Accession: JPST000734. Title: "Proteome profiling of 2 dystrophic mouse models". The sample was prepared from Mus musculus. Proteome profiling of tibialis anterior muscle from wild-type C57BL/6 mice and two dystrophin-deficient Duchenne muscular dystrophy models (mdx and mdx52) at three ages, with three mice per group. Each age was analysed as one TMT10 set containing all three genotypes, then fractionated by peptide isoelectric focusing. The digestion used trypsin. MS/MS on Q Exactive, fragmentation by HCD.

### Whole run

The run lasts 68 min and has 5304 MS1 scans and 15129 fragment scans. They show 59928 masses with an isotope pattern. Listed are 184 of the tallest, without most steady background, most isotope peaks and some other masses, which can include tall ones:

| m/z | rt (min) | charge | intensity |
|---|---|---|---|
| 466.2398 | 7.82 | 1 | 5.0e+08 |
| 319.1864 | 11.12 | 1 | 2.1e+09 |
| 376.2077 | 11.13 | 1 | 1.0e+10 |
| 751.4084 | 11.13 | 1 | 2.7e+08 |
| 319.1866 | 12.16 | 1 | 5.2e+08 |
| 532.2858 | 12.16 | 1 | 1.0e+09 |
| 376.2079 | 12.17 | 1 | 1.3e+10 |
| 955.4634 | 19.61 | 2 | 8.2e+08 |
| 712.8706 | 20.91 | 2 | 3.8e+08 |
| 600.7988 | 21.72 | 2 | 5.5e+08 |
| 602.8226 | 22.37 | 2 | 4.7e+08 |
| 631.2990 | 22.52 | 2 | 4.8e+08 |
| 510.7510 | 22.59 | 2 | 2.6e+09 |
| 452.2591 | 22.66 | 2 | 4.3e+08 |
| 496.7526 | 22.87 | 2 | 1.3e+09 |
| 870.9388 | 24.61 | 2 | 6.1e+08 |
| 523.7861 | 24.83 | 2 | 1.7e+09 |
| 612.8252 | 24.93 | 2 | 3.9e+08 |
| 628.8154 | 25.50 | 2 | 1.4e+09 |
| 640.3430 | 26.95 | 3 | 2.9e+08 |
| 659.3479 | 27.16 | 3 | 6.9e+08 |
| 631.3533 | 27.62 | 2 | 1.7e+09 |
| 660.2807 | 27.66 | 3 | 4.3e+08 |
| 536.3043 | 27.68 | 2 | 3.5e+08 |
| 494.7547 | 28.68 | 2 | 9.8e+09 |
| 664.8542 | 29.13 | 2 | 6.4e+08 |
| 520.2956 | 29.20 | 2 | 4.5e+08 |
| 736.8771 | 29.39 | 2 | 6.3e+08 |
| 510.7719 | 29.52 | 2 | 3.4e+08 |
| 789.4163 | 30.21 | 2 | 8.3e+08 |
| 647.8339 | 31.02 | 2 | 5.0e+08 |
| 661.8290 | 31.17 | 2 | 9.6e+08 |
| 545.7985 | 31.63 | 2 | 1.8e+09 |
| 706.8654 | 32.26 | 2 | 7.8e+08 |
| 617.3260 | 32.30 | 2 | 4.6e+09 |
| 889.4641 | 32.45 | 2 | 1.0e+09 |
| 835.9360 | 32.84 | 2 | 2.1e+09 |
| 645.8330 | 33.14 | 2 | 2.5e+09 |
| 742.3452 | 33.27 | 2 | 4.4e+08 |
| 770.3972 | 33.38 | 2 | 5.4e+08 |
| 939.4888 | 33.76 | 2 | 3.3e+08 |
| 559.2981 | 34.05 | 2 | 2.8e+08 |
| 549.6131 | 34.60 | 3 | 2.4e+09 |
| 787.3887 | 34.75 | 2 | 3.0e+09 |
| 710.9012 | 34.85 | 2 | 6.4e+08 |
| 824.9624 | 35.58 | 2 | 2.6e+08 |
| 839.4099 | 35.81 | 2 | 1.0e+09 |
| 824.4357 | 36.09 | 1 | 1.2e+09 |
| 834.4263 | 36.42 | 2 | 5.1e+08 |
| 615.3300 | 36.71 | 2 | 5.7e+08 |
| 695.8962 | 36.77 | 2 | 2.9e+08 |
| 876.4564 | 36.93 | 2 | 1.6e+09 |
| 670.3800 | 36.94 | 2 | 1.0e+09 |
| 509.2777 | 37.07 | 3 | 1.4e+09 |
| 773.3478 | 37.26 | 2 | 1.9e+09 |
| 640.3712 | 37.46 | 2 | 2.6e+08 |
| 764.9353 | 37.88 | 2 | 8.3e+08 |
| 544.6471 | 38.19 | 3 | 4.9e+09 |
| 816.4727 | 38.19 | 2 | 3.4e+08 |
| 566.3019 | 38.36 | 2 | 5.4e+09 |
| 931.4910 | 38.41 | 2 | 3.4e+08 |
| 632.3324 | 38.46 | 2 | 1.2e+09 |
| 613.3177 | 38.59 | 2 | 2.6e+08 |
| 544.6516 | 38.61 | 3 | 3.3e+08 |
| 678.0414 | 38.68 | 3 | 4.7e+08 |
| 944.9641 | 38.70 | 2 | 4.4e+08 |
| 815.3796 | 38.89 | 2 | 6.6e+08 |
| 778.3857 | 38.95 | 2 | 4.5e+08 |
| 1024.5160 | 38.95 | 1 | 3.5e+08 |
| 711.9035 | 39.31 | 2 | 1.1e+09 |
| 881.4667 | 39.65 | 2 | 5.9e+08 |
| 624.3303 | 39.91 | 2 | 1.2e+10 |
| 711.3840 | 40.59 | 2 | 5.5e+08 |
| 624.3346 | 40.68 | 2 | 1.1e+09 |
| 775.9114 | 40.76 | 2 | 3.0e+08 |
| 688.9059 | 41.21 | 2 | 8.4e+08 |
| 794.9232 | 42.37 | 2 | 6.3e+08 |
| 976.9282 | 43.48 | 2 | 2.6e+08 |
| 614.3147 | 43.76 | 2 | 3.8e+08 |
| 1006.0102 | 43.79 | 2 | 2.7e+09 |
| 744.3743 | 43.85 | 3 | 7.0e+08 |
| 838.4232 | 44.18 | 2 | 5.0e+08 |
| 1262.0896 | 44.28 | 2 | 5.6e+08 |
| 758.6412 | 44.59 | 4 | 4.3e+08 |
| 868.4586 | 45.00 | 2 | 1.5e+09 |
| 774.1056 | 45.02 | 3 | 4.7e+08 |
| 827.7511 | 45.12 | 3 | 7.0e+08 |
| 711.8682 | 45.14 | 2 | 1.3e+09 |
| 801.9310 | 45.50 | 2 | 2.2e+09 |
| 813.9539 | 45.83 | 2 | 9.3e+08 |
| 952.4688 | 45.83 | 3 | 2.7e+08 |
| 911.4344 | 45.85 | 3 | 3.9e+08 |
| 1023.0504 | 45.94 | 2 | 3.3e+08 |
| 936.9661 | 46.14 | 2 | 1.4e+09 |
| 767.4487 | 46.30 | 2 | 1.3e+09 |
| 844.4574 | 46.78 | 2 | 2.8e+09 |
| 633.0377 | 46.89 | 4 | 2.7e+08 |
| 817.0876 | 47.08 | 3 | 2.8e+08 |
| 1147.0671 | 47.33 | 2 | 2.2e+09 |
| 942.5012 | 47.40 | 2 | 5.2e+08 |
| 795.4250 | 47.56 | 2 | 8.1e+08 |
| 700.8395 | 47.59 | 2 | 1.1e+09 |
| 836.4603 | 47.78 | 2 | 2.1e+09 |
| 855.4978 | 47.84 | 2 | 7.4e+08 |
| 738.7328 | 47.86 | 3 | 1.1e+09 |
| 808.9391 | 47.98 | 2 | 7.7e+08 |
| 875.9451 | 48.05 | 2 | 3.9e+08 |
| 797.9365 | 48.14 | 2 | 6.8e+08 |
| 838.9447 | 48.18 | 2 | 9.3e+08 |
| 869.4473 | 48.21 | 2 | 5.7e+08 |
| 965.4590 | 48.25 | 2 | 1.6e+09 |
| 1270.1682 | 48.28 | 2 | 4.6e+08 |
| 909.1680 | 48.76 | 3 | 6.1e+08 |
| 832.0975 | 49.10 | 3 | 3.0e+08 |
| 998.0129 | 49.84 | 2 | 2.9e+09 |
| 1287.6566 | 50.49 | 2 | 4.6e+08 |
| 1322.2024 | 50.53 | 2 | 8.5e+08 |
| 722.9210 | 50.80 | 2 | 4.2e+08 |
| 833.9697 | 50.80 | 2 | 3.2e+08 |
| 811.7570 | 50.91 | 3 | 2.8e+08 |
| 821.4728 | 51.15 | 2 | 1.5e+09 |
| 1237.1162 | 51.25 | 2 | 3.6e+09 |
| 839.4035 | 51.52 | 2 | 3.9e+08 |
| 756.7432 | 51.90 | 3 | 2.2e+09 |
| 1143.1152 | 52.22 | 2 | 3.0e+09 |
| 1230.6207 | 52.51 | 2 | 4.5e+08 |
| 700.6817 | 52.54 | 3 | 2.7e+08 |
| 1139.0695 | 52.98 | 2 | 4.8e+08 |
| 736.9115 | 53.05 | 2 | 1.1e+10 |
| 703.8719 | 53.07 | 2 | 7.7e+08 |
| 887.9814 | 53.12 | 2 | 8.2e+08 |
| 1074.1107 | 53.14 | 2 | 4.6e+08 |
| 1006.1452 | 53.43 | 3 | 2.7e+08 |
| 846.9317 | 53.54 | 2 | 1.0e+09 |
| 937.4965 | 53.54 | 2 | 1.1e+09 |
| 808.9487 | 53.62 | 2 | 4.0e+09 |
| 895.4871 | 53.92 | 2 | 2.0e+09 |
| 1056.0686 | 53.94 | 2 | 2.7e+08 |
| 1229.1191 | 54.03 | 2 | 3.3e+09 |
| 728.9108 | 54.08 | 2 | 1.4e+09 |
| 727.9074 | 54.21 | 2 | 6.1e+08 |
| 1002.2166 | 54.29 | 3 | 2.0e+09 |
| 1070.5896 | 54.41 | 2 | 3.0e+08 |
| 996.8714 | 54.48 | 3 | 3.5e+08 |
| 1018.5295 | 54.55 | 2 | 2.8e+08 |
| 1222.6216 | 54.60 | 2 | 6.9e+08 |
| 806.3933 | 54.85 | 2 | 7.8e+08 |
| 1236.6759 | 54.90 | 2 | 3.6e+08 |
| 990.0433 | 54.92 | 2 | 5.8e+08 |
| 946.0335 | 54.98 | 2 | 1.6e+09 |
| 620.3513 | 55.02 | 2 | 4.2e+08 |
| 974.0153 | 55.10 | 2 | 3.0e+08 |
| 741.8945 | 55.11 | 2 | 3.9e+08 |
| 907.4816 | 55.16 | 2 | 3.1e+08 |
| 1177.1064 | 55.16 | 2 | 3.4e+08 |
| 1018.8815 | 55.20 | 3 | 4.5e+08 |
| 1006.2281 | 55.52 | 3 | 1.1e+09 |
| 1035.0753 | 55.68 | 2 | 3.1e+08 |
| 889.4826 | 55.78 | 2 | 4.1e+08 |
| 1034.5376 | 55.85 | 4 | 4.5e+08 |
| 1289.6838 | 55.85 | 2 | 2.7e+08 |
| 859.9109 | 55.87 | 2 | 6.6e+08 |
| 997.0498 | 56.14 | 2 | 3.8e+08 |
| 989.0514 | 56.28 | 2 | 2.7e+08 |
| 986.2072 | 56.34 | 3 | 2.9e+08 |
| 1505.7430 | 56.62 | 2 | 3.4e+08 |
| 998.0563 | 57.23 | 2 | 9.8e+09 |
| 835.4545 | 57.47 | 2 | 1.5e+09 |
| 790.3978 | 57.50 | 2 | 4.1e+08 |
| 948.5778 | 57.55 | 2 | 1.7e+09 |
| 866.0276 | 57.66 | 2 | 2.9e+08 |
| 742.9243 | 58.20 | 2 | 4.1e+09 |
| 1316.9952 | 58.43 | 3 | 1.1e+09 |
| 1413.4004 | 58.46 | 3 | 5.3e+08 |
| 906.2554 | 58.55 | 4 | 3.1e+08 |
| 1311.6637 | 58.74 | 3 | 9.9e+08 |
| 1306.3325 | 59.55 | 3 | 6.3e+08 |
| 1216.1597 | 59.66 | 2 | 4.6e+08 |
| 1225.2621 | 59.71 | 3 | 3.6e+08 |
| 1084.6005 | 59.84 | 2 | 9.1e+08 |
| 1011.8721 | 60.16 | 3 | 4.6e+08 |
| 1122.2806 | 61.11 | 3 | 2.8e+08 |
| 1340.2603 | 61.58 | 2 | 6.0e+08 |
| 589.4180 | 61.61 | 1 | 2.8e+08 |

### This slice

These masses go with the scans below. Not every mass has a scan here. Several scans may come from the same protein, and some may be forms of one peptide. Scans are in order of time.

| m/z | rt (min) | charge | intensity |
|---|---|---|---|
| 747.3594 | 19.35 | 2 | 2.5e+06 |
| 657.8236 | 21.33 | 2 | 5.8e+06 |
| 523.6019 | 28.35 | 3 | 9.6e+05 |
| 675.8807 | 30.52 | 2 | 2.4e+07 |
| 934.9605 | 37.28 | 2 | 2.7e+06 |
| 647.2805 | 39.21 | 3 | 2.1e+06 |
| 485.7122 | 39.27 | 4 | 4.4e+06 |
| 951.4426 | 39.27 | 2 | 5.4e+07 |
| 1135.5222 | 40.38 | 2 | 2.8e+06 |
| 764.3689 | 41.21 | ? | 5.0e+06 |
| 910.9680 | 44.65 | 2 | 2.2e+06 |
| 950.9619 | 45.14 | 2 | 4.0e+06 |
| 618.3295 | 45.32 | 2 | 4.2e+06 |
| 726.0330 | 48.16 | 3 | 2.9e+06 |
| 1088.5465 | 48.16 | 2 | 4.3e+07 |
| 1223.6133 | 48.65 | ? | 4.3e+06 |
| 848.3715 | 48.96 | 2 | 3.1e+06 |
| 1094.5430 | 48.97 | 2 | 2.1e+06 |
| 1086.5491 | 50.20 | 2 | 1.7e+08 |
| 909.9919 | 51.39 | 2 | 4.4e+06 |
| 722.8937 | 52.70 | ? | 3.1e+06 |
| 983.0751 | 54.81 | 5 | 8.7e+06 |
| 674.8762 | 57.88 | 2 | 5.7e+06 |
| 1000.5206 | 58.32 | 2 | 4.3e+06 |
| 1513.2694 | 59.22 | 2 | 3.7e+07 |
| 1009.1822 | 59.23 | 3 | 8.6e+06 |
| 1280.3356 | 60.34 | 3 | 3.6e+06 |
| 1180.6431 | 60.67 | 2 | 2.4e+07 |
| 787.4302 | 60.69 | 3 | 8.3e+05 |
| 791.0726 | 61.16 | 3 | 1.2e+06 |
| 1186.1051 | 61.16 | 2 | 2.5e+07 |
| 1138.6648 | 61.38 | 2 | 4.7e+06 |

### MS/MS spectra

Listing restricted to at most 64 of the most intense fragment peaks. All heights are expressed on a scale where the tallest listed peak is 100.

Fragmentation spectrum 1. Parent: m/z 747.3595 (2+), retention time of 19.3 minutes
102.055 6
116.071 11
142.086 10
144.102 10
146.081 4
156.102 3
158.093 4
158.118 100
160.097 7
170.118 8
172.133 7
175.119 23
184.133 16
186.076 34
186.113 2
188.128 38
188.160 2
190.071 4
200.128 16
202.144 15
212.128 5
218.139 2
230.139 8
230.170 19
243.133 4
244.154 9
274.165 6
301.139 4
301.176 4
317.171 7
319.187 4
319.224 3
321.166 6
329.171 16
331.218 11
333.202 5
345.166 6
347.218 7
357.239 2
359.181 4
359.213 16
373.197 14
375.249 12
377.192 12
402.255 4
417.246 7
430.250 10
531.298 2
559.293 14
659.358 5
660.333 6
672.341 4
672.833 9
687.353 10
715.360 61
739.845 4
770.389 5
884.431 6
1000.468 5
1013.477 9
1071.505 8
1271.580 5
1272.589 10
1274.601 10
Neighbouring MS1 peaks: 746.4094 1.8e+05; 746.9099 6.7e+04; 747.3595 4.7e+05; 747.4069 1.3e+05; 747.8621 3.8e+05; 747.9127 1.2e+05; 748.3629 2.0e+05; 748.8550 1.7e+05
Shortlist:
- (+229.16)-EAEQM(+15.99)GGELER [high, 99%]
Protein: Nuclear mitotic apparatus protein 1 (Numa1, E9Q7G0)
Fragment annotation: 102.055 immonium E; 158.093 y1-NH3; 175.119 y1; 230.170 cleaved tag; 331.218 a1; 359.213 b1; 402.255 a2; 417.246 y3; 430.250 b2; 531.298 a3; 559.293 b3; 659.358 a4; 660.333 y6; 687.353 b4; 715.360 precursor-CH4SO++; 770.389 b5-CH4SO; 884.431 b7-CH4SO; 1000.468 y9-CH4SO; 1013.477 b8-CH4SO; 1071.505 y10-CH4SO

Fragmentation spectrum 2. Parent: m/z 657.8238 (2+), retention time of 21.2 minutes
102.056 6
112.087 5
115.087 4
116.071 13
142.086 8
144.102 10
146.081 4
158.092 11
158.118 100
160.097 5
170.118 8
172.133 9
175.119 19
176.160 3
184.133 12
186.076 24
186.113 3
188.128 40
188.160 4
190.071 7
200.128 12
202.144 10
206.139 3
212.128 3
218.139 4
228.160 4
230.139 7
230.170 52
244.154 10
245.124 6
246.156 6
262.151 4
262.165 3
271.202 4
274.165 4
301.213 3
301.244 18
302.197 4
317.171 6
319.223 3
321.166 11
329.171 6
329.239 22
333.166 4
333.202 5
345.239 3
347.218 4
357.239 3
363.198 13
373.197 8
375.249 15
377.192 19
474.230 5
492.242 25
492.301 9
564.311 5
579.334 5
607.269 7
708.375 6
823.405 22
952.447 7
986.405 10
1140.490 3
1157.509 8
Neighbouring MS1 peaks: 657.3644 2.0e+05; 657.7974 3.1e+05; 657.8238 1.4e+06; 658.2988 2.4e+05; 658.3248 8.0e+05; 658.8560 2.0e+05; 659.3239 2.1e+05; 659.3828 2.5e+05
Shortlist:
- (+229.16)-VYSEDETSR [high, 99%]
Protein: Growth factor receptor-bound protein 14 (Grb14, Q9JLM9)
Fragment annotation: 102.056 immonium E; 112.087 immonium R-NH3; 158.092 y1-NH3; 175.119 y1; 230.170 cleaved tag; 245.124 y2-NH3; 262.151 y2; 301.244 a1; 329.239 b1; 363.198 y3; 474.230 y4-H2O; 492.242 y4; 492.301 b2; 579.334 b3; 607.269 y5; 708.375 b4; 823.405 b5; 952.447 b6; 986.405 y8

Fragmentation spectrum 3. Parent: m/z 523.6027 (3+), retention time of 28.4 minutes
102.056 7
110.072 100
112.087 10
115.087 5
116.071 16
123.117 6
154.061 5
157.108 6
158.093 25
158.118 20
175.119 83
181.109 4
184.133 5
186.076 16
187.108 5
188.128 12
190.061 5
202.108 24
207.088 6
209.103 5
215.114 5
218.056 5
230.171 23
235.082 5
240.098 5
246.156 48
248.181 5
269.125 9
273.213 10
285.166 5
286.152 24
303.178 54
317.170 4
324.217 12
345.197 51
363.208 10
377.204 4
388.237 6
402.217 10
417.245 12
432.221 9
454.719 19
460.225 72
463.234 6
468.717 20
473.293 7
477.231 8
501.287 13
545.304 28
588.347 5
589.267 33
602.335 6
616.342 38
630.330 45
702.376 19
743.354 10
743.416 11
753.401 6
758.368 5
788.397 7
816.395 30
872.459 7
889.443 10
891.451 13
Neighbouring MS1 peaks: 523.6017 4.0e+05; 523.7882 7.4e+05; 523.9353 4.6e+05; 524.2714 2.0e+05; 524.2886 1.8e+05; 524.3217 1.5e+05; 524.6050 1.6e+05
Shortlist:
- (+229.16)-DN(+0.98)ELNHAIEQR [high, 99%]
Protein: Myopalladin (Mypn, Q5DTJ9)
Fragment annotation: 102.056 immonium E; 110.072 immonium H; 112.087 immonium R-NH3; 157.108 y1-H2O; 158.093 y1-NH3; 175.119 y1; 181.109 int. HA-CO; 209.103 int. HA; 230.171 cleaved tag; 285.166 y2-H2O; 286.152 y2-NH3; 303.178 y2; 345.197 b1; 377.204 y6++; 432.221 y3; 460.225 b2; 468.717 b6-NH3++; 477.231 b6++; 545.304 y4; 589.267 b3; 616.342 y5; 753.401 y6; 788.397 a5; 816.395 b5

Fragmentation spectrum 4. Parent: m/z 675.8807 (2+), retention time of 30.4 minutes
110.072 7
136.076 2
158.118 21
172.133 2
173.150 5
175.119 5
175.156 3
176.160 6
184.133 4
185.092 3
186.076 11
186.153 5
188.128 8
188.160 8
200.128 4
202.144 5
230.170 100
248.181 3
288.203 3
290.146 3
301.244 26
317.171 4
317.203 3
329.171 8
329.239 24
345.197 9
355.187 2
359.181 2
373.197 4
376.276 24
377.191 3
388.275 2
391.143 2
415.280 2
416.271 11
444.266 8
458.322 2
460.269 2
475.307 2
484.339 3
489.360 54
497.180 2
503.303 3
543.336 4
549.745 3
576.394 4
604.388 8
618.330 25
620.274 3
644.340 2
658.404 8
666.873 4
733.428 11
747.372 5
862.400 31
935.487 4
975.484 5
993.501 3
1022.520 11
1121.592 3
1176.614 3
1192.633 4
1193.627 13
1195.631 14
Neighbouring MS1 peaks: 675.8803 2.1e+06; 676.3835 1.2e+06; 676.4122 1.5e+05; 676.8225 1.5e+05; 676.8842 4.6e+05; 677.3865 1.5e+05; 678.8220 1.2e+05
Shortlist:
- (+229.16)-VSSDEDLK(+229.16) [high, 99%]
Protein: Sorting nexin-5 (Snx5, Q9D8U8)
Fragment annotation: 230.170 cleaved tag; 301.244 a1; 329.239 b1; 376.276 y1; 388.275 a2; 416.271 b2; 475.307 a3; 489.360 y2; 503.303 b3; 604.388 y3; 618.330 b4; 666.873 precursor-H2O++; 733.428 y4; 747.372 b5; 862.400 b6; 935.487 y6; 975.484 b7; 1022.520 y7

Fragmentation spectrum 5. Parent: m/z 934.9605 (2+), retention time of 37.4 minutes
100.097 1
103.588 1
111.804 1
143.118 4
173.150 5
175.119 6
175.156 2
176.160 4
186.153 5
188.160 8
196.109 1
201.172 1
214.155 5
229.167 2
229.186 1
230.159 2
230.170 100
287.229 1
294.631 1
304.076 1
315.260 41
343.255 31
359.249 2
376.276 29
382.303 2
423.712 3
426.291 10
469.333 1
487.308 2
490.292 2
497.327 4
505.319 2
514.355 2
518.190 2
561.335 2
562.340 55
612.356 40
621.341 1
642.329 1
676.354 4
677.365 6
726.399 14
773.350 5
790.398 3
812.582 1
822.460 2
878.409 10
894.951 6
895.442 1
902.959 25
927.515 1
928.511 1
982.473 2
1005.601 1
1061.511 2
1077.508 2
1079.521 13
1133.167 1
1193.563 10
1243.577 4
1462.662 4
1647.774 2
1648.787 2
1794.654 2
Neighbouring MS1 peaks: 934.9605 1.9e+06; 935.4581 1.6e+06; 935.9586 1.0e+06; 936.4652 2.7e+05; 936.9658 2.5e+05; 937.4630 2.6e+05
Shortlist:
- (+229.16)-IM(+15.99)ADNPSW(+31.99)DGEK(+229.16) [fairly high, 90%]
Protein: Pre-mRNA-processing-splicing factor 8 (Prpf8, Q99PV0)
Fragment annotation: 230.170 cleaved tag; 315.260 a1; 343.255 b1; 359.249 y1-NH3; 376.276 y1; 426.291 b2-CH4SO; 487.308 y2-H2O; 490.292 b2; 497.327 b3-CH4SO; 505.319 y2; 518.190 int. PSW(+31.99)D; 562.340 y3; 612.356 b4-CH4SO; 676.354 b4; 677.365 y4; 726.399 b5-CH4SO; 790.398 b5; 878.409 y5-NH3; 895.442 y5; 902.959 precursor-CH4SO++; 982.473 y6; 1061.511 y7-H2O; 1079.521 y7; 1193.563 y8; 1243.577 b9-CH4SO; 1462.662 y11-CH4SO

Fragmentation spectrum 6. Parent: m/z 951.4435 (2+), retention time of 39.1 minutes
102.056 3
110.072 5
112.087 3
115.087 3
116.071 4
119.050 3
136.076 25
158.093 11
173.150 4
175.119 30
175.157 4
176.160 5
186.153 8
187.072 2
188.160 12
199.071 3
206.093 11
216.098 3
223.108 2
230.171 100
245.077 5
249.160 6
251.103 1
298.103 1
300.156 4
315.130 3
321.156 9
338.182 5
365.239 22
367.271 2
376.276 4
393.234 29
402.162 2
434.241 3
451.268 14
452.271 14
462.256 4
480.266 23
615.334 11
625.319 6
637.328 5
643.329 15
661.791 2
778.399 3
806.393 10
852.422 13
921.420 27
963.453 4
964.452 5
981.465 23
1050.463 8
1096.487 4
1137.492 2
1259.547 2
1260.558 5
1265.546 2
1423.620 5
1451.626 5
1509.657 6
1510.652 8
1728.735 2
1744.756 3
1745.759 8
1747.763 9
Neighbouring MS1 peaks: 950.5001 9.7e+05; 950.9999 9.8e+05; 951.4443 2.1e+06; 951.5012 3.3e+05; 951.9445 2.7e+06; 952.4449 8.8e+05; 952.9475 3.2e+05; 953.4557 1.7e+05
Shortlist:
- (+229.16)-YSYYDESQGEIYR [high, 99%]
Protein: Protein MEMO1 (Memo1, Q91VH6)
Fragment annotation: 102.056 immonium E; 112.087 immonium R-NH3; 136.076 immonium Y; 158.093 y1-NH3; 175.119 y1; 187.072 int. GE; 216.098 int. SQ; 223.108 int. SY-CO; 230.171 cleaved tag; 245.077 int. DE; 251.103 int. SY; 300.156 int. GEI; 315.130 int. QGE; 321.156 y2-NH3; 338.182 y2; 365.239 a1; 393.234 b1; 402.162 int. ESQG; 434.241 y3-NH3; 451.268 y3; 452.271 a2; 462.256 b2-H2O; 480.266 b2; 615.334 a3; 625.319 b3-H2O; 637.328 y5; 643.329 b3; 778.399 a4; 806.393 b4; 852.422 y7; 921.420 b5; 963.453 y8-H2O; 964.452 y8-H2O iso1; 981.465 y8; 1050.463 b6; 1096.487 y9; 1137.492 b7; 1259.547 y10; 1265.546 b8; 1423.620 a10; 1451.626 b10; 1509.657 y12; 1510.652 y12 iso1

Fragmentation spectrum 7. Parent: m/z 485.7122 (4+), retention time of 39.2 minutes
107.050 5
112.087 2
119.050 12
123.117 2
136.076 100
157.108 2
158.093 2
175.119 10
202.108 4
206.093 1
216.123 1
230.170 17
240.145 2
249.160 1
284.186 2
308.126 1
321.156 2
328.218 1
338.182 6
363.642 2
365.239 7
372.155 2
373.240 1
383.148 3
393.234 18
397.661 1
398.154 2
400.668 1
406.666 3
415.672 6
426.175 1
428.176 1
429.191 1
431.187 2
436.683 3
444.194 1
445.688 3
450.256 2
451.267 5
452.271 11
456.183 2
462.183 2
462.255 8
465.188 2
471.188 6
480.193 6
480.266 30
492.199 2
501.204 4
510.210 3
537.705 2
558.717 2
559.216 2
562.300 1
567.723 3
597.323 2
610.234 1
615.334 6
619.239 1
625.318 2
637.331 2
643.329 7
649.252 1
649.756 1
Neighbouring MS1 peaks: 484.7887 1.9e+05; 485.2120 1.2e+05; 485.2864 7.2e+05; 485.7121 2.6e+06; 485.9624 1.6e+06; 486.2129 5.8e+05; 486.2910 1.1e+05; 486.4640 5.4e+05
Against scan 6, this peptide measures about 37.95 Da heavier. The peaks in common include scan 6's b1, b2, b3, y1, y2 and y3.
Shortlist:
- (+229.16)-YSYYDESQGEIYR with a calcium ion in place of two protons (+37.947 Da) (unlocalised) [fairly high, 90%]
Protein: Protein MEMO1 (Memo1, Q91VH6)
Fragment annotation: 112.087 immonium R-NH3; 136.076 immonium Y; 157.108 y1-H2O; 158.093 y1-NH3; 175.119 y1; 230.170 cleaved tag; 321.156 y2-NH3; 338.182 y2; 365.239 a1; 393.234 b1; 436.683 y7-H2O++; 445.688 y7++; 451.267 y3; 452.271 a2; 462.255 b2-H2O; 480.266 b2; 501.204 y8-H2O++; 510.210 y8++; 558.717 y9-H2O++; 559.216 y9-H2O++ iso1; 567.723 y9++; 615.334 a3; 625.318 b3-H2O; 643.329 b3; 649.252 y10++; 649.756 y10++ iso1

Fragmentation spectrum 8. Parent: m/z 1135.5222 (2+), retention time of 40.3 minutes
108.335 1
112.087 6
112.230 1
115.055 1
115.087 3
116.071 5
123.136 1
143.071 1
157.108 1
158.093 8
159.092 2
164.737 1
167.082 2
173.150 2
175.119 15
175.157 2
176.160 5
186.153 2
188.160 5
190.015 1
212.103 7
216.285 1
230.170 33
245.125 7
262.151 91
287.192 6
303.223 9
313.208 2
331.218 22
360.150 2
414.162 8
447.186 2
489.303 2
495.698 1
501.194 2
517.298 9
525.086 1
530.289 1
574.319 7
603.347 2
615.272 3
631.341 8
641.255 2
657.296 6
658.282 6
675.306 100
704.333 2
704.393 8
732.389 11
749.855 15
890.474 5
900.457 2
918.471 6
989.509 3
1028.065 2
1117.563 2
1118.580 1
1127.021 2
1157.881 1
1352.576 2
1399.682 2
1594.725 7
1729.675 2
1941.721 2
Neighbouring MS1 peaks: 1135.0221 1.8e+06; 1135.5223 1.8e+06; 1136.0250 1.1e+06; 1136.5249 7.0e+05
Shortlist:
- (+229.16)-TWGGTWAQTSSSDPNSDSR via the M+1 peak [high, 99%]
Protein: Connector enhancer of kinase suppressor of Ras 1 (Cnksr1, A2A9K7)
Fragment annotation: 112.087 immonium R-NH3; 157.108 y1-H2O; 158.093 y1-NH3; 159.092 immonium W; 175.119 y1; 212.103 int. PN; 230.170 cleaved tag; 245.125 y2-NH3; 262.151 y2; 303.223 a1; 331.218 b1; 360.150 y3-NH3; 414.162 int. SDPN; 447.186 y4-NH3; 489.303 a2; 501.194 int. PNSDS; 517.298 b2; 574.319 b3; 603.347 a4; 631.341 b4; 657.296 y6-H2O; 658.282 y6-NH3; 675.306 y6; 704.393 a5; 732.389 b5; 890.474 a6; 900.457 b6-H2O; 918.471 b6; 989.509 b7; 1117.563 b8; 1594.725 b13

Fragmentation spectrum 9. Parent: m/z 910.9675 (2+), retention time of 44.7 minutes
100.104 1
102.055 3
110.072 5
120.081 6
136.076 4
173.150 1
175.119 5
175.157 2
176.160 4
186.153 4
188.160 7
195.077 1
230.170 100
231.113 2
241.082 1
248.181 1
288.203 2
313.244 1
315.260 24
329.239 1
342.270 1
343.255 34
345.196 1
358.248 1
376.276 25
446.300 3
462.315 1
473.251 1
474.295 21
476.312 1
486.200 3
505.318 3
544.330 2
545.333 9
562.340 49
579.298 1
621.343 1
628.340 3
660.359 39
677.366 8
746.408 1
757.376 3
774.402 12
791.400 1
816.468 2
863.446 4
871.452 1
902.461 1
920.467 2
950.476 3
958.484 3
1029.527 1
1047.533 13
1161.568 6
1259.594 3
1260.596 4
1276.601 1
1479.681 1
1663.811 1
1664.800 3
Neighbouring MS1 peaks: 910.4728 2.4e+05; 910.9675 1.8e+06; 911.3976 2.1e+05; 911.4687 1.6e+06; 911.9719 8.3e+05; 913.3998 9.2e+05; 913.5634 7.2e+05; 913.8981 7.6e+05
Against scan 5, this peptide measures about 47.99 Da lighter. The peaks in common include that scan's b1, y1, y2, y3 and y4.
Shortlist:
- (+229.16)-IMADNPSWDGEK(+229.16) [high, 99%]
Protein: Pre-mRNA-processing-splicing factor 8 (Prpf8, Q99PV0)
Fragment annotation: 102.055 immonium E; 230.170 cleaved tag; 315.260 a1; 343.255 b1; 376.276 y1; 446.300 a2; 474.295 b2; 486.200 int. PSWD; 505.318 y2; 544.330 y3-H2O; 545.333 b3; 562.340 y3; 660.359 b4; 677.366 y4; 746.408 a5; 757.376 b5-NH3; 774.402 b5; 863.446 y5; 871.452 b6; 902.461 precursor-NH3++; 950.476 y6; 958.484 b7; 1029.527 y7-H2O; 1047.533 y7; 1161.568 y8; 1259.594 b9; 1260.596 b9 iso1; 1276.601 y9

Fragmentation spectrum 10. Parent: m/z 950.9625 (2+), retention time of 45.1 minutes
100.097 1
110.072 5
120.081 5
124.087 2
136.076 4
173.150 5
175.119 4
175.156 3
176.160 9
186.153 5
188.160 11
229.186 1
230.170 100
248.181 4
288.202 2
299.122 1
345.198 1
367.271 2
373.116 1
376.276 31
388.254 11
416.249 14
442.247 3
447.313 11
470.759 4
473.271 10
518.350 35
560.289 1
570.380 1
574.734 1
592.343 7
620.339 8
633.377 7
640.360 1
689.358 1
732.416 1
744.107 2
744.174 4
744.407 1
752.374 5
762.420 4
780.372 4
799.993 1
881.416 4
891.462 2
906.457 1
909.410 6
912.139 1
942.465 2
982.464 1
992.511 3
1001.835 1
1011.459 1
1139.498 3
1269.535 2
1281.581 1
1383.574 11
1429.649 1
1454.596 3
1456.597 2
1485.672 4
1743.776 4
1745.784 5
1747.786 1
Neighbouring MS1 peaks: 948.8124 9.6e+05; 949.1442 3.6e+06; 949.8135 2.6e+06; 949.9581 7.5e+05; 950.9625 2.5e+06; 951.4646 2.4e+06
Shortlist:
- (+229.16)-WGFC(+57.02)ETEEDAAK(+229.16) [high, 99%]
Protein: Protein sel-1 homolog 1 (Sel1l, Q9Z2G6)
Fragment annotation: 120.081 immonium F; 230.170 cleaved tag; 376.276 y1; 388.254 a1; 416.249 b1; 447.313 y2; 473.271 b2; 518.350 y3; 592.343 a3; 620.339 b3; 633.377 y4; 744.407 y5-H2O; 752.374 a4; 762.420 y5; 780.372 b4; 881.416 a5; 891.462 y6; 909.410 b5; 992.511 y7; 1139.498 b7; 1281.581 y9; 1383.574 b9; 1485.672 y11

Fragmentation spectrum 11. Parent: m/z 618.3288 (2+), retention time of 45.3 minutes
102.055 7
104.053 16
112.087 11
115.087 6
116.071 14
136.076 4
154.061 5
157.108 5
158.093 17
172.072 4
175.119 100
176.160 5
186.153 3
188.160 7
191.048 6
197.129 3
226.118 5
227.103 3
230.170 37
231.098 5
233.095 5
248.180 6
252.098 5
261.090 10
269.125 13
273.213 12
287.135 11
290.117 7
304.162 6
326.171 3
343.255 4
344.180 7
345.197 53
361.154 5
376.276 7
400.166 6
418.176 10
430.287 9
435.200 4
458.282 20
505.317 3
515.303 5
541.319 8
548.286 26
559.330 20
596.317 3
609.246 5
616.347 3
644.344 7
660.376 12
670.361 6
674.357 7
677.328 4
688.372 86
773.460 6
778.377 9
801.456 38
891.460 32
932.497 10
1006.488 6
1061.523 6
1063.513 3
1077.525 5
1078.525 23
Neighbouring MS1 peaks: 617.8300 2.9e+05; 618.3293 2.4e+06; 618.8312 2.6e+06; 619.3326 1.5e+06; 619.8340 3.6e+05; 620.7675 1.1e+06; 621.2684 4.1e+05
Shortlist:
- (+229.16)-DITEIMER [high, 99%]
Protein: Interferon-induced very large GTPase 1 (Gvin1, Q80SU7)
Fragment annotation: 102.055 immonium E; 104.053 immonium M; 112.087 immonium R-NH3; 157.108 y1-H2O; 158.093 y1-NH3; 175.119 y1; 230.170 cleaved tag; 231.098 int. TE; 233.095 int. ME-CO; 261.090 int. ME; 287.135 y2-NH3; 304.162 y2; 326.171 int. ITE-H2O; 344.180 int. ITE; 345.197 b1; 418.176 y3-NH3; 430.287 a2; 435.200 y3; 458.282 b2; 541.319 b3-H2O; 548.286 y4; 559.330 b3; 660.376 a4; 670.361 b4-H2O; 677.328 y5; 688.372 b4; 773.460 a5; 778.377 y6; 801.456 b5; 891.460 y7; 932.497 b6

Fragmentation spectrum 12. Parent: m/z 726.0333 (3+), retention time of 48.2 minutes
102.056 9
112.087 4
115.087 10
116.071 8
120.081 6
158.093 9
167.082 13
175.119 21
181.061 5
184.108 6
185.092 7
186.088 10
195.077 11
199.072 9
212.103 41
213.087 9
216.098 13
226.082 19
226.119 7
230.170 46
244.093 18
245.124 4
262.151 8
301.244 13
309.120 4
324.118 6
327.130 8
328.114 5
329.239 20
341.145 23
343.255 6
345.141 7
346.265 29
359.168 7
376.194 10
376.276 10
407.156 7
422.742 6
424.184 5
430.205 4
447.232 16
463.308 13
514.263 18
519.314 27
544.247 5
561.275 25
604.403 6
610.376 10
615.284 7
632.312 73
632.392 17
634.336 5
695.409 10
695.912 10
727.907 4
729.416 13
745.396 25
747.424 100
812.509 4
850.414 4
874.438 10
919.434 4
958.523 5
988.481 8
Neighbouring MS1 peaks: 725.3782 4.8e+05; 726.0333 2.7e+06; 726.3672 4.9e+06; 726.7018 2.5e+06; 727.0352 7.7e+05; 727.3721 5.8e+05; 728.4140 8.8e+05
Shortlist:
- (+229.16)-VW(+3.99)LDPNETNEIANANSR [fairly high, 90%]
Protein: Large ribosomal subunit protein eL19 (Rpl19, P84099)
Fragment annotation: 102.056 immonium E; 112.087 immonium R-NH3; 158.093 y1-NH3; 175.119 y1; 184.108 int. PN-CO; 185.092 int. DP-CO; 186.088 int. AN; 212.103 int. PN; 213.087 int. DP; 216.098 int. TN; 226.082 int. NE-H2O; 230.170 cleaved tag; 244.093 int. NE; 245.124 y2-NH3; 262.151 y2; 301.244 a1; 327.130 int. DPN; 329.239 b1; 341.145 int. PNE; 345.141 int. NET; 359.168 y3-NH3; 376.194 y3; 430.205 y4-NH3; 447.232 y4; 519.314 b2; 544.247 y5-NH3; 561.275 y5; 604.403 a3; 615.284 y6-NH3; 632.312 y6; 632.392 b3; 729.416 b4-H2O; 745.396 y7; 747.424 b4; 874.438 y8; 958.523 b6; 988.481 y9

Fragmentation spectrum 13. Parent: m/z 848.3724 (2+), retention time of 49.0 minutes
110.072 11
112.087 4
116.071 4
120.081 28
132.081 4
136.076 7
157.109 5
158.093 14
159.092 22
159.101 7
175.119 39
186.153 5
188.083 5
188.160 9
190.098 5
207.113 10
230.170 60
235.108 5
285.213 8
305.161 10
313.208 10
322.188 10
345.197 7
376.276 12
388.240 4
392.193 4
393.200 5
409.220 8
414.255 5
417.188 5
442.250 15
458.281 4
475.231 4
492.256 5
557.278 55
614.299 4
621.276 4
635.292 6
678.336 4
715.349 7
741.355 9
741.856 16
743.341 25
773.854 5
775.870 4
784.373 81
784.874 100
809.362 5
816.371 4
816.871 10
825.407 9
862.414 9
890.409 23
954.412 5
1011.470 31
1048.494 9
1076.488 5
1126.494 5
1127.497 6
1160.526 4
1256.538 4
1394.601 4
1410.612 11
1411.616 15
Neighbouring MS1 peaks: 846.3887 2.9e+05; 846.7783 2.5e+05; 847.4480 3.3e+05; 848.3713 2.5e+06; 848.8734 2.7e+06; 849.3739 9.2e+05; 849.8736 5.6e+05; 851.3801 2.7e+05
Shortlist:
- (+229.16)-M(+15.99)EDGEFWM(+15.99)SFR [high, 98%]
Protein: Calpain-1 catalytic subunit (Capn1, O35350)
Fragment annotation: 112.087 immonium R-NH3; 120.081 immonium F; 157.109 y1-H2O; 158.093 y1-NH3; 159.092 immonium W; 175.119 y1; 230.170 cleaved tag; 305.161 y2-NH3; 322.188 y2; 392.193 y3-NH3; 409.220 y3; 442.250 b2-CH4SO; 492.256 y4-CH4SO; 557.278 b3-CH4SO; 614.299 b4-CH4SO; 621.276 b3; 678.336 y5-CH4SO; 743.341 b5-CH4SO; 816.371 precursor-CH4SO++; 825.407 y6-CH4SO; 890.409 b6-CH4SO; 954.412 b6; 1011.470 y8-CH4SO; 1076.488 b7-CH4SO; 1126.494 y9-CH4SO; 1127.497 y9-CH4SO iso1

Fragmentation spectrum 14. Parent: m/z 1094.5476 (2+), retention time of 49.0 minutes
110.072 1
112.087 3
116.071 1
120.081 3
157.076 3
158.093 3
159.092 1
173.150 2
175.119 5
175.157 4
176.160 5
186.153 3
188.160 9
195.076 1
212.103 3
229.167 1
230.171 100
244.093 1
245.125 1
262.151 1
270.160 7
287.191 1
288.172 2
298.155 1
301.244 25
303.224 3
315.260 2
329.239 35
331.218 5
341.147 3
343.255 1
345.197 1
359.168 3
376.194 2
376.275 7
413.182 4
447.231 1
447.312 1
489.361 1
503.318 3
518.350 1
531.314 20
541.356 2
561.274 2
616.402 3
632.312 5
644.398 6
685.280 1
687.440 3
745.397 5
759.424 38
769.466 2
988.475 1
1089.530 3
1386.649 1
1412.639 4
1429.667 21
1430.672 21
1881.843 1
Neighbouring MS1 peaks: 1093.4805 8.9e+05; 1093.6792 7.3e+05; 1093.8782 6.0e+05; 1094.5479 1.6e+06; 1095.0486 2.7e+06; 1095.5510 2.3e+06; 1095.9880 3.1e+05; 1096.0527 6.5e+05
Against scan 12, the neutral mass is about 12.00 Da heavier. Shared peaks include scan 12's y1, y2, y3, y4, y5, y6, y7 and y9. Moved by the same mass: scan 12's b2 to 531.314, b3 to 644.398, b4 to 759.424.
Shortlist:
- (+229.16)-VW(+15.99)LDPNETNEIANANSR [fairly high, 90%]
Protein: Large ribosomal subunit protein eL19 (Rpl19, P84099)
Fragment annotation: 112.087 immonium R-NH3; 158.093 y1-NH3; 159.092 immonium W; 175.119 y1; 212.103 int. PN; 230.171 cleaved tag; 244.093 int. NE; 245.125 y2-NH3; 262.151 y2; 301.244 a1; 329.239 b1; 341.147 int. PNE; 359.168 y3-NH3; 376.194 y3; 447.231 y4; 503.318 a2; 531.314 b2; 561.274 y5; 616.402 a3; 632.312 y6; 644.398 b3; 685.280 int. PNETNE; 745.397 y7; 759.424 b4; 988.475 y9; 1089.530 y10; 1412.639 y13-NH3; 1429.667 y13; 1430.672 y13 iso1

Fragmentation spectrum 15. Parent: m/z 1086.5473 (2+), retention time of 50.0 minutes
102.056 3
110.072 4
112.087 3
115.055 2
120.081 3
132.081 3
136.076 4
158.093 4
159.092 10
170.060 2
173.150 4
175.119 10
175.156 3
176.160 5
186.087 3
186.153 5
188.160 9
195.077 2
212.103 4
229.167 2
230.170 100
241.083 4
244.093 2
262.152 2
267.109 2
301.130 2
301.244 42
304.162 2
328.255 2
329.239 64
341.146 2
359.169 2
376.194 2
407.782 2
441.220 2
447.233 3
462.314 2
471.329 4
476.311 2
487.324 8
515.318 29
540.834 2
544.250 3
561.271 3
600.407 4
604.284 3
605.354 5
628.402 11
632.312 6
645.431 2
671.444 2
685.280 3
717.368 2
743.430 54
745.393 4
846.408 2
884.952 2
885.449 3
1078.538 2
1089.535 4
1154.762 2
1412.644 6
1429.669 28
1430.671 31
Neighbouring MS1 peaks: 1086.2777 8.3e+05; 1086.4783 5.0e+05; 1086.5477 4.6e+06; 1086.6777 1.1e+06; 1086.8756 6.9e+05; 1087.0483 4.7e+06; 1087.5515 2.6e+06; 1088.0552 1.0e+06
Relative to scan 12, the neutral mass is about 4.00 Da lighter. Recurring here: scan 12's b1, y1, y2, y3, y4, y5, y6 and y7. Shifted by that mass: scan 12's b2 to 515.318, b3 to 628.402, b4 to 743.430.
Shortlist:
- (+229.16)-VWLDPNETNEIANANSR [high, 99%]
Protein: Large ribosomal subunit protein eL19 (Rpl19, P84099)
Fragment annotation: 102.056 immonium E; 112.087 immonium R-NH3; 158.093 y1-NH3; 159.092 immonium W; 175.119 y1; 186.087 int. AN; 212.103 int. PN; 230.170 cleaved tag; 244.093 int. NE; 262.152 y2; 301.244 a1; 329.239 b1; 341.146 int. PNE; 359.169 y3-NH3; 376.194 y3; 447.233 y4; 487.324 a2; 515.318 b2; 544.250 y5-NH3; 561.271 y5; 600.407 a3; 628.402 b3; 632.312 y6; 685.280 int. PNETNE; 743.430 b4; 745.393 y7; 1089.535 y10; 1412.644 y13-NH3; 1429.669 y13; 1430.671 y13 iso1

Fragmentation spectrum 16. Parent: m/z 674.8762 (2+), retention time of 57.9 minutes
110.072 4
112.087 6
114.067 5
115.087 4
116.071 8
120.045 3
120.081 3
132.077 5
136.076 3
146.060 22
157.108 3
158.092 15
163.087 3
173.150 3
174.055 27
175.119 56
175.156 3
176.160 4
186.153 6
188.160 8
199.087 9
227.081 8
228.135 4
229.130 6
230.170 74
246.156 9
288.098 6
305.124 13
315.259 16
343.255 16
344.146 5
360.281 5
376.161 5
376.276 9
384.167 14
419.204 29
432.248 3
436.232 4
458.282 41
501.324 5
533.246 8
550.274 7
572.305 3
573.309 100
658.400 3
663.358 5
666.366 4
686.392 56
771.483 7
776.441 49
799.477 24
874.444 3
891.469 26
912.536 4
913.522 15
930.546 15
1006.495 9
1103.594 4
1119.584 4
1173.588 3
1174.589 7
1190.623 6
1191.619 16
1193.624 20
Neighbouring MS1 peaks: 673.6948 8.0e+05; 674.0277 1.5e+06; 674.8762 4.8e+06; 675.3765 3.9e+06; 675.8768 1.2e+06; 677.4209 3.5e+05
Shortlist:
- (+229.16)-LDDLINW(+3.99)AR [fairly high, 90%]
Protein: NADH dehydrogenase [ubiquinone] iron-sulfur protein 7, mitochondrial (Ndufs7, Q9DC70)
Fragment annotation: 112.087 immonium R-NH3; 157.108 y1-H2O; 158.092 y1-NH3; 175.119 y1; 228.135 int. IN; 229.130 y2-NH3; 230.170 cleaved tag; 246.156 y2; 305.124 int. NW(+3.99); 315.259 a1; 343.255 b1; 344.146 int. DDL; 376.161 int. NW(+3.99)A; 419.204 y3-NH3; 436.232 y3; 458.282 b2; 533.246 y4-NH3; 550.274 y4; 573.309 b3; 658.400 a4; 663.358 y5; 666.366 precursor-NH3++; 686.392 b4; 771.483 a5; 776.441 y6; 799.477 b5; 874.444 y7-NH3; 891.469 y7; 913.522 b6; 1006.495 y8; 1103.594 b7

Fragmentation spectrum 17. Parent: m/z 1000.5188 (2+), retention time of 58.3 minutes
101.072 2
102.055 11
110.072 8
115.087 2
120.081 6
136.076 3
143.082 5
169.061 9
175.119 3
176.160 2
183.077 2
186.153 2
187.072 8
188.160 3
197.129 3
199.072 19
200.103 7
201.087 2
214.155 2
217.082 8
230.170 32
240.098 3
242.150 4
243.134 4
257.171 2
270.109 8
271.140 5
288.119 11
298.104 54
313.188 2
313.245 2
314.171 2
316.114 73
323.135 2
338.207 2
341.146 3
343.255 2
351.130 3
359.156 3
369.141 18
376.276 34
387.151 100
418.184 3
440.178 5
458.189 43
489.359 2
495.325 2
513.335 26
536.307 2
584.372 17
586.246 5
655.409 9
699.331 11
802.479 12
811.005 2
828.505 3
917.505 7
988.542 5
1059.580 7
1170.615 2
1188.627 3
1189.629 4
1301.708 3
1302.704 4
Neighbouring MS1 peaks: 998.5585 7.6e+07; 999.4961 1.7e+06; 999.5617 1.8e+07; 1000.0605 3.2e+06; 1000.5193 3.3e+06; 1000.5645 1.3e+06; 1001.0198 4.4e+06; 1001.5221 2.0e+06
Shortlist:
- (+42.01)-GSEAAQLLEAADFAAHK(+229.16) [high, 99%]
Protein: Guanosine-3',5'-bis(diphosphate) 3'-pyrophosphohydrolase MESH1 (Hddc3, Q9D114)
Fragment annotation: 101.072 immonium Q; 102.055 immonium E; 110.072 immonium H; 115.087 int. AA-CO; 120.081 immonium F; 143.082 int. AA; 169.061 b2-H2O; 183.077 int. EA-H2O; 187.072 b2; 199.072 int. SE-H2O; 200.103 int. AQ; 201.087 int. EA; 214.155 int. QL-CO; 217.082 int. SE; 230.170 cleaved tag; 242.150 int. QL; 243.134 int. LE; 271.140 int. AAQ; 288.119 a3; 298.104 b3-H2O; 313.188 int. AQL; 314.171 int. LEA; 316.114 b3; 359.156 a4; 369.141 b4-H2O; 376.276 y1; 387.151 b4; 440.178 b5-H2O; 458.189 b5; 495.325 y2-H2O; 513.335 y2; 584.372 y3; 586.246 b6; 655.409 y4; 699.331 b7; 802.479 y5; 917.505 y6; 988.542 y7; 1059.580 y8; 1170.615 y9-H2O; 1188.627 y9; 1189.629 y9 iso1; 1301.708 y10; 1302.704 y10 iso1

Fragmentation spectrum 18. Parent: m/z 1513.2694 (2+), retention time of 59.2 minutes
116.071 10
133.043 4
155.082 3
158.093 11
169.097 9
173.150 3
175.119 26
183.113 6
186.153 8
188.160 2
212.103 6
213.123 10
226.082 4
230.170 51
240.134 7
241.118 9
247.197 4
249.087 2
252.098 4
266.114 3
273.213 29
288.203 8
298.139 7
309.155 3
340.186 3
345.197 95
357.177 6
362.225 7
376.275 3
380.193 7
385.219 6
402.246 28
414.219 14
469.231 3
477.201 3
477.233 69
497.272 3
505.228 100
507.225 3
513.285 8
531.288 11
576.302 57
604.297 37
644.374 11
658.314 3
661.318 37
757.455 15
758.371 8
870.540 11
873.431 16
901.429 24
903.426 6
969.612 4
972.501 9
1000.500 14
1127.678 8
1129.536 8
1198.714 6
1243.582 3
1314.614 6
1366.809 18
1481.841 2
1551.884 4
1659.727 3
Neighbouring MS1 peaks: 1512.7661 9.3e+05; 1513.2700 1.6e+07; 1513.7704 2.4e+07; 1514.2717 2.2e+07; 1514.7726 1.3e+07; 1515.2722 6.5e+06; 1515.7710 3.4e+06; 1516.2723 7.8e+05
Shortlist:
- (+229.16)-DC(+57.02)VGPE(+14.02)VENAC(+57.02)ANPAAGTVILLENLR [fairly high, 90%]
Protein: Phosphoglycerate kinase 1 (Pgk1, P09411)
Fragment annotation: 133.043 immonium C(cam); 155.082 int. GP; 158.093 y1-NH3; 169.097 int. PA; 175.119 y1; 212.103 int. NP; 213.123 int. PE(+14.02)-CO; 230.170 cleaved tag; 240.134 int. PAA; 241.118 int. PE(+14.02); 288.203 y2; 298.139 int. GPE(+14.02); 340.186 int. PE(+14.02)V; 345.197 b1; 357.177 int. LEN; 385.219 y3-NH3; 402.246 y3; 469.231 int. PE(+14.02)VE; 477.233 a2; 497.272 int. PAAGTV; 505.228 b2; 531.288 y4; 576.302 a3; 604.297 b3; 644.374 y5; 661.318 b4; 757.455 y6; 758.371 b5; 870.540 y7; 873.431 a6; 901.429 b6; 969.612 y8; 972.501 a7; 1000.500 b7; 1127.678 y10; 1129.536 b8; 1198.714 y11; 1243.582 b9; 1314.614 b10; 1366.809 y13; 1551.884 y15; 1659.727 b13

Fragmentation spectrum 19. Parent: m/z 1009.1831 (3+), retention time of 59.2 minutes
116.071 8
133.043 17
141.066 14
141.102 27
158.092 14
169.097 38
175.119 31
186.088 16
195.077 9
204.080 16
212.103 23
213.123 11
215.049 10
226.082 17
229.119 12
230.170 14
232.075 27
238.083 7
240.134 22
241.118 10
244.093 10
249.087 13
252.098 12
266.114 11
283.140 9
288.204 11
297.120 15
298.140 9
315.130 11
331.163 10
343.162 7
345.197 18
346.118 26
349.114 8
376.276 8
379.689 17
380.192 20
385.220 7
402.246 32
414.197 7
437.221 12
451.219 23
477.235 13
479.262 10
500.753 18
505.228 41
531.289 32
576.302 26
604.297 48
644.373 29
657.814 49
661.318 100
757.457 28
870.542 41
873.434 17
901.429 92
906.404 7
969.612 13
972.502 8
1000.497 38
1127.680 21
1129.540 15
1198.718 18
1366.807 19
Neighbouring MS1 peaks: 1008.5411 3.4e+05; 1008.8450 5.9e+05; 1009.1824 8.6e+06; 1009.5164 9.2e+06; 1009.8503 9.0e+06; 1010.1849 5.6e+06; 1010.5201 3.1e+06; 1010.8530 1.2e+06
The same neutral mass as scan 18, in a different charge state and at about the same time. Shared peaks include scan 18's y4, y5, y6, y7, y8, y10, y11 and y13.
Shortlist:
- (+229.16)-DC(+57.02)VGPE(+14.02)VENAC(+57.02)ANPAAGTVILLENLR [fairly high, 90%]
Protein: Phosphoglycerate kinase 1 (Pgk1, P09411)
Fragment annotation: 133.043 immonium C(cam); 141.102 int. PA-CO; 158.092 y1-NH3; 169.097 int. PA; 175.119 y1; 186.088 int. NA; 204.080 int. AC(+57.02)-CO; 212.103 int. NP; 213.123 int. PE(+14.02)-CO; 226.082 int. EN-H2O; 229.119 int. VE; 230.170 cleaved tag; 232.075 int. AC(+57.02); 240.134 int. PAA; 241.118 int. PE(+14.02); 244.093 int. EN; 283.140 int. ANP; 288.204 y2; 297.120 int. ENA-H2O; 298.140 int. GPE(+14.02); 315.130 int. ENA; 343.162 int. VEN; 345.197 b1; 346.118 int. NAC(+57.02); 385.220 y3-NH3; 402.246 y3; 414.197 int. VENA; 477.235 a2; 505.228 b2; 531.289 y4; 576.302 a3; 604.297 b3; 644.373 y5; 661.318 b4; 757.457 y6; 870.542 y7; 873.434 a6; 901.429 b6; 969.612 y8; 972.502 a7; 1000.497 b7; 1127.680 y10; 1129.540 b8; 1198.718 y11; 1366.807 y13

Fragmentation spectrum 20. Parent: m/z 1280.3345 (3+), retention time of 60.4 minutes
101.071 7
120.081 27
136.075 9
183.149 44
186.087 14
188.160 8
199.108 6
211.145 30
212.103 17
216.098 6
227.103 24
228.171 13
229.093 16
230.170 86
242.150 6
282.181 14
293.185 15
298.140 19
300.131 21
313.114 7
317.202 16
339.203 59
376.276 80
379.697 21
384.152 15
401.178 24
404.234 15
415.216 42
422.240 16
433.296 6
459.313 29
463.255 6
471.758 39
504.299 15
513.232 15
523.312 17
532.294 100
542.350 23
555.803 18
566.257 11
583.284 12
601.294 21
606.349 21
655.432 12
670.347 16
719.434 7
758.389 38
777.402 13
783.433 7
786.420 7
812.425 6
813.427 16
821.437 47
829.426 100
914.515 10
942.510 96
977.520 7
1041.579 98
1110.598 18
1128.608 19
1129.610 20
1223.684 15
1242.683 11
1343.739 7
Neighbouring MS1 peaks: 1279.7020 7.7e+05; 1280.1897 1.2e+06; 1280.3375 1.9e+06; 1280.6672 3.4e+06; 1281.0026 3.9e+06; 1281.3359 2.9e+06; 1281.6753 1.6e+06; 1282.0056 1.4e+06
Shortlist:
- (+229.16)-SSQPEALVSLTNNAVAFAPLQTLTDEEIM(+15.99)M(+15.99)K(+229.16) [fairly high, 90%]
Protein: Short/branched chain specific acyl-CoA dehydrogenase, mitochondrial (Acadsb, Q9DBL1)
Fragment annotation: 101.071 immonium Q; 120.081 immonium F; 183.149 int. PL-CO; 186.087 int. NA; 199.108 int. PE-CO; 211.145 int. PL; 216.098 int. SQ; 227.103 int. PE; 229.093 int. NN; 230.170 cleaved tag; 242.150 int. LQ; 282.181 int. APL; 298.140 int. PEA; 300.131 int. NNA; 317.202 b1; 339.203 int. PLQ; 376.276 y1; 401.178 int. TNNA; 404.234 b2; 459.313 y2-CH4SO; 504.299 a3; 523.312 y2; 532.294 b3; 606.349 y3-CH4SO; 670.347 y3; 719.434 y4-CH4SO; 758.389 b5; 783.433 y4; 829.426 b6; 914.515 a7; 942.510 b7; 977.520 y6-CH4SO; 1041.579 b8; 1110.598 b9-H2O; 1128.608 b9; 1129.610 b9 iso1; 1223.684 b10-H2O

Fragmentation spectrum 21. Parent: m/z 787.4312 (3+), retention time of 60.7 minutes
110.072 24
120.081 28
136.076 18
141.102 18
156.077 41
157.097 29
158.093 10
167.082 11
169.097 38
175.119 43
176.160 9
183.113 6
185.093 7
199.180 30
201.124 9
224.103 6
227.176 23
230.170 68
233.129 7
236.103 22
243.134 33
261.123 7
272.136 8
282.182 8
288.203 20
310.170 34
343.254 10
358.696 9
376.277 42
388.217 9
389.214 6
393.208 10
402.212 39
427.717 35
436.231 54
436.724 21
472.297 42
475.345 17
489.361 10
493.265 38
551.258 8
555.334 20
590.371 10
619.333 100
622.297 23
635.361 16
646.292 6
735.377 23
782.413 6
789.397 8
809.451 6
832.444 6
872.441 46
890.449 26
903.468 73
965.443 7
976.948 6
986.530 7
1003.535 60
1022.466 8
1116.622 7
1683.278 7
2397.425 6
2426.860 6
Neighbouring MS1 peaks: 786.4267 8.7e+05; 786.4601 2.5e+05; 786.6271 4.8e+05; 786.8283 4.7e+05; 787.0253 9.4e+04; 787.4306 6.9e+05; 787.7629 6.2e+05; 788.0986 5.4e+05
Shortlist:
- (+229.16)-LEM(+15.99)PSSLLLEVPALADFNR [high, 99%]
Protein: Dystrophin (Dmd, P11531)
Fragment annotation: 120.081 immonium F; 141.102 int. PA-CO; 157.097 int. PS-CO; 158.093 y1-NH3; 167.082 int. PS-H2O; 169.097 int. PA; 175.119 y1; 183.113 int. SL-H2O; 185.093 int. PS; 199.180 int. LL-CO; 201.124 int. SL; 227.176 int. LL; 230.170 cleaved tag; 243.134 int. LE; 272.136 y2-NH3; 282.182 int. PAL; 343.254 b1; 436.231 y3; 472.297 b2; 551.258 y4; 555.334 b3-CH4SO; 619.333 b3; 622.297 y5; 735.377 y6; 789.397 y7-NH3; 872.441 b6-H2O; 890.449 b6; 903.468 y8; 1003.535 b7; 1116.622 b8

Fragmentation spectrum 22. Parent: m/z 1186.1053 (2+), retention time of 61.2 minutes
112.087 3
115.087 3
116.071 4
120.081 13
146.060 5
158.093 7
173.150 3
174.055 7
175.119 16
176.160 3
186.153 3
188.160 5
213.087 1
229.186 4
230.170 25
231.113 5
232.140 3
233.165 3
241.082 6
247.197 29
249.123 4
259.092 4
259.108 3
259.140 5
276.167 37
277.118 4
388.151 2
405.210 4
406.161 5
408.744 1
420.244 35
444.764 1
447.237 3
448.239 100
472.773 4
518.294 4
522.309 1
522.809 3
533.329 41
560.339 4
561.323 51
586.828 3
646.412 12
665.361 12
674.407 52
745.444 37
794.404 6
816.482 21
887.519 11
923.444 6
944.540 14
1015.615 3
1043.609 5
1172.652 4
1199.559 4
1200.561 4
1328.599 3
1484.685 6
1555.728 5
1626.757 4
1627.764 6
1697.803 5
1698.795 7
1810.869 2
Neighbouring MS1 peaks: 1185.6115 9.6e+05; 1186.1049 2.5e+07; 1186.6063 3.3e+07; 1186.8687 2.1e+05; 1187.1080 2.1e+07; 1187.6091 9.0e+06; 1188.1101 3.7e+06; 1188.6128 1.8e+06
Shortlist:
- (+229.16)-W(+31.99)LLAAAGVEFEEEFLETR [fairly high, 90%]
Protein: Glutathione S-transferase A4 (Gsta4, P24472)
Fragment annotation: 112.087 immonium R-NH3; 120.081 immonium F; 158.093 y1-NH3; 175.119 y1; 230.170 cleaved tag; 241.082 int. EE-H2O; 249.123 int. EF-CO; 259.092 int. EE; 259.108 int. EF-H2O; 259.140 y2-NH3; 276.167 y2; 277.118 int. EF; 388.151 int. EFE-H2O; 405.210 y3; 406.161 int. EFE; 420.244 a1; 448.239 b1; 518.294 y4; 533.329 a2; 561.323 b2; 646.412 a3; 665.361 y5; 674.407 b3; 745.444 b4; 794.404 y6; 816.482 b5; 887.519 b6; 923.444 y7; 944.540 b7; 1015.615 a8; 1043.609 b8; 1172.652 b9; 1199.559 y9; 1200.561 y9 iso1; 1328.599 y10; 1484.685 y12; 1555.728 y13; 1626.757 y14; 1627.764 y14 iso1; 1697.803 y15; 1698.795 y15 iso1

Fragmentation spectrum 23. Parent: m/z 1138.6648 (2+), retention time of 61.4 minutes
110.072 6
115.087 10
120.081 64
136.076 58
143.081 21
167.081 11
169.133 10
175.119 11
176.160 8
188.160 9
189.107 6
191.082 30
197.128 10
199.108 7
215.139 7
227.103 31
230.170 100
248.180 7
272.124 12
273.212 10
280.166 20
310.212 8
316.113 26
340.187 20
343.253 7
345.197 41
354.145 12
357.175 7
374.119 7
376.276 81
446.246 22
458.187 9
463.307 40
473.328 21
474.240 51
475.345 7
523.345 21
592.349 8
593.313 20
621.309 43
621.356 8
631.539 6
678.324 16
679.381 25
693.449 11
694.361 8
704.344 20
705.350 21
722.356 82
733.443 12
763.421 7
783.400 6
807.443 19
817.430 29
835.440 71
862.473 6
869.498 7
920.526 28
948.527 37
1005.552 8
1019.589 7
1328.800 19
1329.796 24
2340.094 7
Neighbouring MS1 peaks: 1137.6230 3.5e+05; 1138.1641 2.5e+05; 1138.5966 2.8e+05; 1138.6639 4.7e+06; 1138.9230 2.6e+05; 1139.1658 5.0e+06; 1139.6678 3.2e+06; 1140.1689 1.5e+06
Shortlist:
- (+229.16)-DEFTIIPVLVGALSESK(+229.16) [high, 99%]
Protein: Protein MEMO1 (Memo1, Q91VH6)
Fragment annotation: 120.081 immonium F; 169.133 int. PV-CO; 197.128 int. PV; 215.139 int. TI; 230.170 cleaved tag; 310.212 int. IPV; 345.197 b1; 376.276 y1; 446.246 a2; 463.307 y2; 474.240 b2; 592.349 y3; 593.313 a3; 621.309 b3; 679.381 y4; 694.361 a4; 704.344 b4-H2O; 722.356 b4; 807.443 a5; 817.430 b5-H2O; 835.440 b5; 920.526 y7; 948.527 b6; 1019.589 y8; 1328.800 y11; 1329.796 y11 iso1

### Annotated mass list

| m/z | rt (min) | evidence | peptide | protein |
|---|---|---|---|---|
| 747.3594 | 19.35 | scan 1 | (+229.16)-EAEQM(+15.99)GGELER | Numa1 |
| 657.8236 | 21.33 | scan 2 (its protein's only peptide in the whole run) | (+229.16)-VYSEDETSR | Grb14 (rests on one peptide) |
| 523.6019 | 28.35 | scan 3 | (+229.16)-DN(+0.98)ELNHAIEQR | Mypn |
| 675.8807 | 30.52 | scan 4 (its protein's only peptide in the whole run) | (+229.16)-VSSDEDLK(+229.16) | Snx5 (rests on one peptide) |
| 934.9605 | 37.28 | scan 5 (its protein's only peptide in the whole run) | (+229.16)-IM(+15.99)ADNPSW(+31.99)DGEK(+229.16) | Prpf8 (rests on one peptide) |
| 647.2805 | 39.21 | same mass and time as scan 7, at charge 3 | (+229.16)-YSYYDESQGEIYR with a calcium ion in place of two protons (+37.947 Da) (unlocalised) | Memo1 |
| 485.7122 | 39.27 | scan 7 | (+229.16)-YSYYDESQGEIYR plus a calcium ion in place of two protons (+37.947 Da), site not determined | Memo1 |
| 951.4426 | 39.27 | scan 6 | (+229.16)-YSYYDESQGEIYR | Memo1 |
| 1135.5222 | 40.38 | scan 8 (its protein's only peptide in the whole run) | (+229.16)-TWGGTWAQTSSSDPNSDSR via the M+1 peak | Cnksr1 (rests on one peptide) |
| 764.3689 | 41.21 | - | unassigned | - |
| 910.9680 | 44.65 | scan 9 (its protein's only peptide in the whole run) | (+229.16)-IMADNPSWDGEK(+229.16) | Prpf8 (rests on one peptide) |
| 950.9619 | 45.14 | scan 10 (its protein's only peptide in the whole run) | (+229.16)-WGFC(+57.02)ETEEDAAK(+229.16) | Sel1l (rests on one peptide) |
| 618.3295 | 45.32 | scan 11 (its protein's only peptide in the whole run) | (+229.16)-DITEIMER | Gvin1 (rests on one peptide) |
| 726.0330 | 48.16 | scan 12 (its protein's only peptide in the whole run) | (+229.16)-VW(+3.99)LDPNETNEIANANSR | Rpl19 (rests on one peptide) |
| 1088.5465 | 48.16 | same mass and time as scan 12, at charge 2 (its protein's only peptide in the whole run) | (+229.16)-VW(+3.99)LDPNETNEIANANSR | Rpl19 (rests on one peptide) |
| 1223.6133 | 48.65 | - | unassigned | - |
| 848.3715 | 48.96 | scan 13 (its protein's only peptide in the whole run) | (+229.16)-M(+15.99)EDGEFWM(+15.99)SFR | Capn1 (rests on one peptide) |
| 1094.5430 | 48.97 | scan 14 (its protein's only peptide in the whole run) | (+229.16)-VW(+15.99)LDPNETNEIANANSR | Rpl19 (rests on one peptide) |
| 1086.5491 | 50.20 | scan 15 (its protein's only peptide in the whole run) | (+229.16)-VWLDPNETNEIANANSR | Rpl19 (rests on one peptide) |
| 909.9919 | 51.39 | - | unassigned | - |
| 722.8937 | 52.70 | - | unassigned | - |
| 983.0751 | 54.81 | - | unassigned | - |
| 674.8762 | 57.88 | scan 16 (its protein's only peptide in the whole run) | (+229.16)-LDDLINW(+3.99)AR | Ndufs7 (rests on one peptide) |
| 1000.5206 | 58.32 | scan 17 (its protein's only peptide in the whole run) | (+42.01)-GSEAAQLLEAADFAAHK(+229.16) | Hddc3 (rests on one peptide) |
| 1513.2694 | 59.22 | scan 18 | (+229.16)-DC(+57.02)VGPE(+14.02)VENAC(+57.02)ANPAAGTVILLENLR | Pgk1 |
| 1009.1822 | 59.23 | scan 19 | (+229.16)-DC(+57.02)VGPE(+14.02)VENAC(+57.02)ANPAAGTVILLENLR | Pgk1 |
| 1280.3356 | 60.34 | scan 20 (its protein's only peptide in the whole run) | (+229.16)-SSQPEALVSLTNNAVAFAPLQTLTDEEIM(+15.99)M(+15.99)K(+229.16) | Acadsb (rests on one peptide) |
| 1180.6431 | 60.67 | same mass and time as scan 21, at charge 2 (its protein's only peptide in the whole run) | (+229.16)-LEM(+15.99)PSSLLLEVPALADFNR | Dmd (rests on one peptide) |
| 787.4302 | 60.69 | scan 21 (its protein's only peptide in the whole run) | (+229.16)-LEM(+15.99)PSSLLLEVPALADFNR | Dmd (rests on one peptide) |
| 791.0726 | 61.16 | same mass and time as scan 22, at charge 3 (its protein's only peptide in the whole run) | (+229.16)-W(+31.99)LLAAAGVEFEEEFLETR | Gsta4 (rests on one peptide) |
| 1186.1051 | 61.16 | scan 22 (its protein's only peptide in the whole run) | (+229.16)-W(+31.99)LLAAAGVEFEEEFLETR | Gsta4 (rests on one peptide) |
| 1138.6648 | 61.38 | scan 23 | (+229.16)-DEFTIIPVLVGALSESK(+229.16) | Memo1 |

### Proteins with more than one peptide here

- Scans 6, 7 and 23: 2 peptides of Protein MEMO1 (Memo1, Q91VH6). These scans cover residues 149-165 and 199-211 of its 297 residues.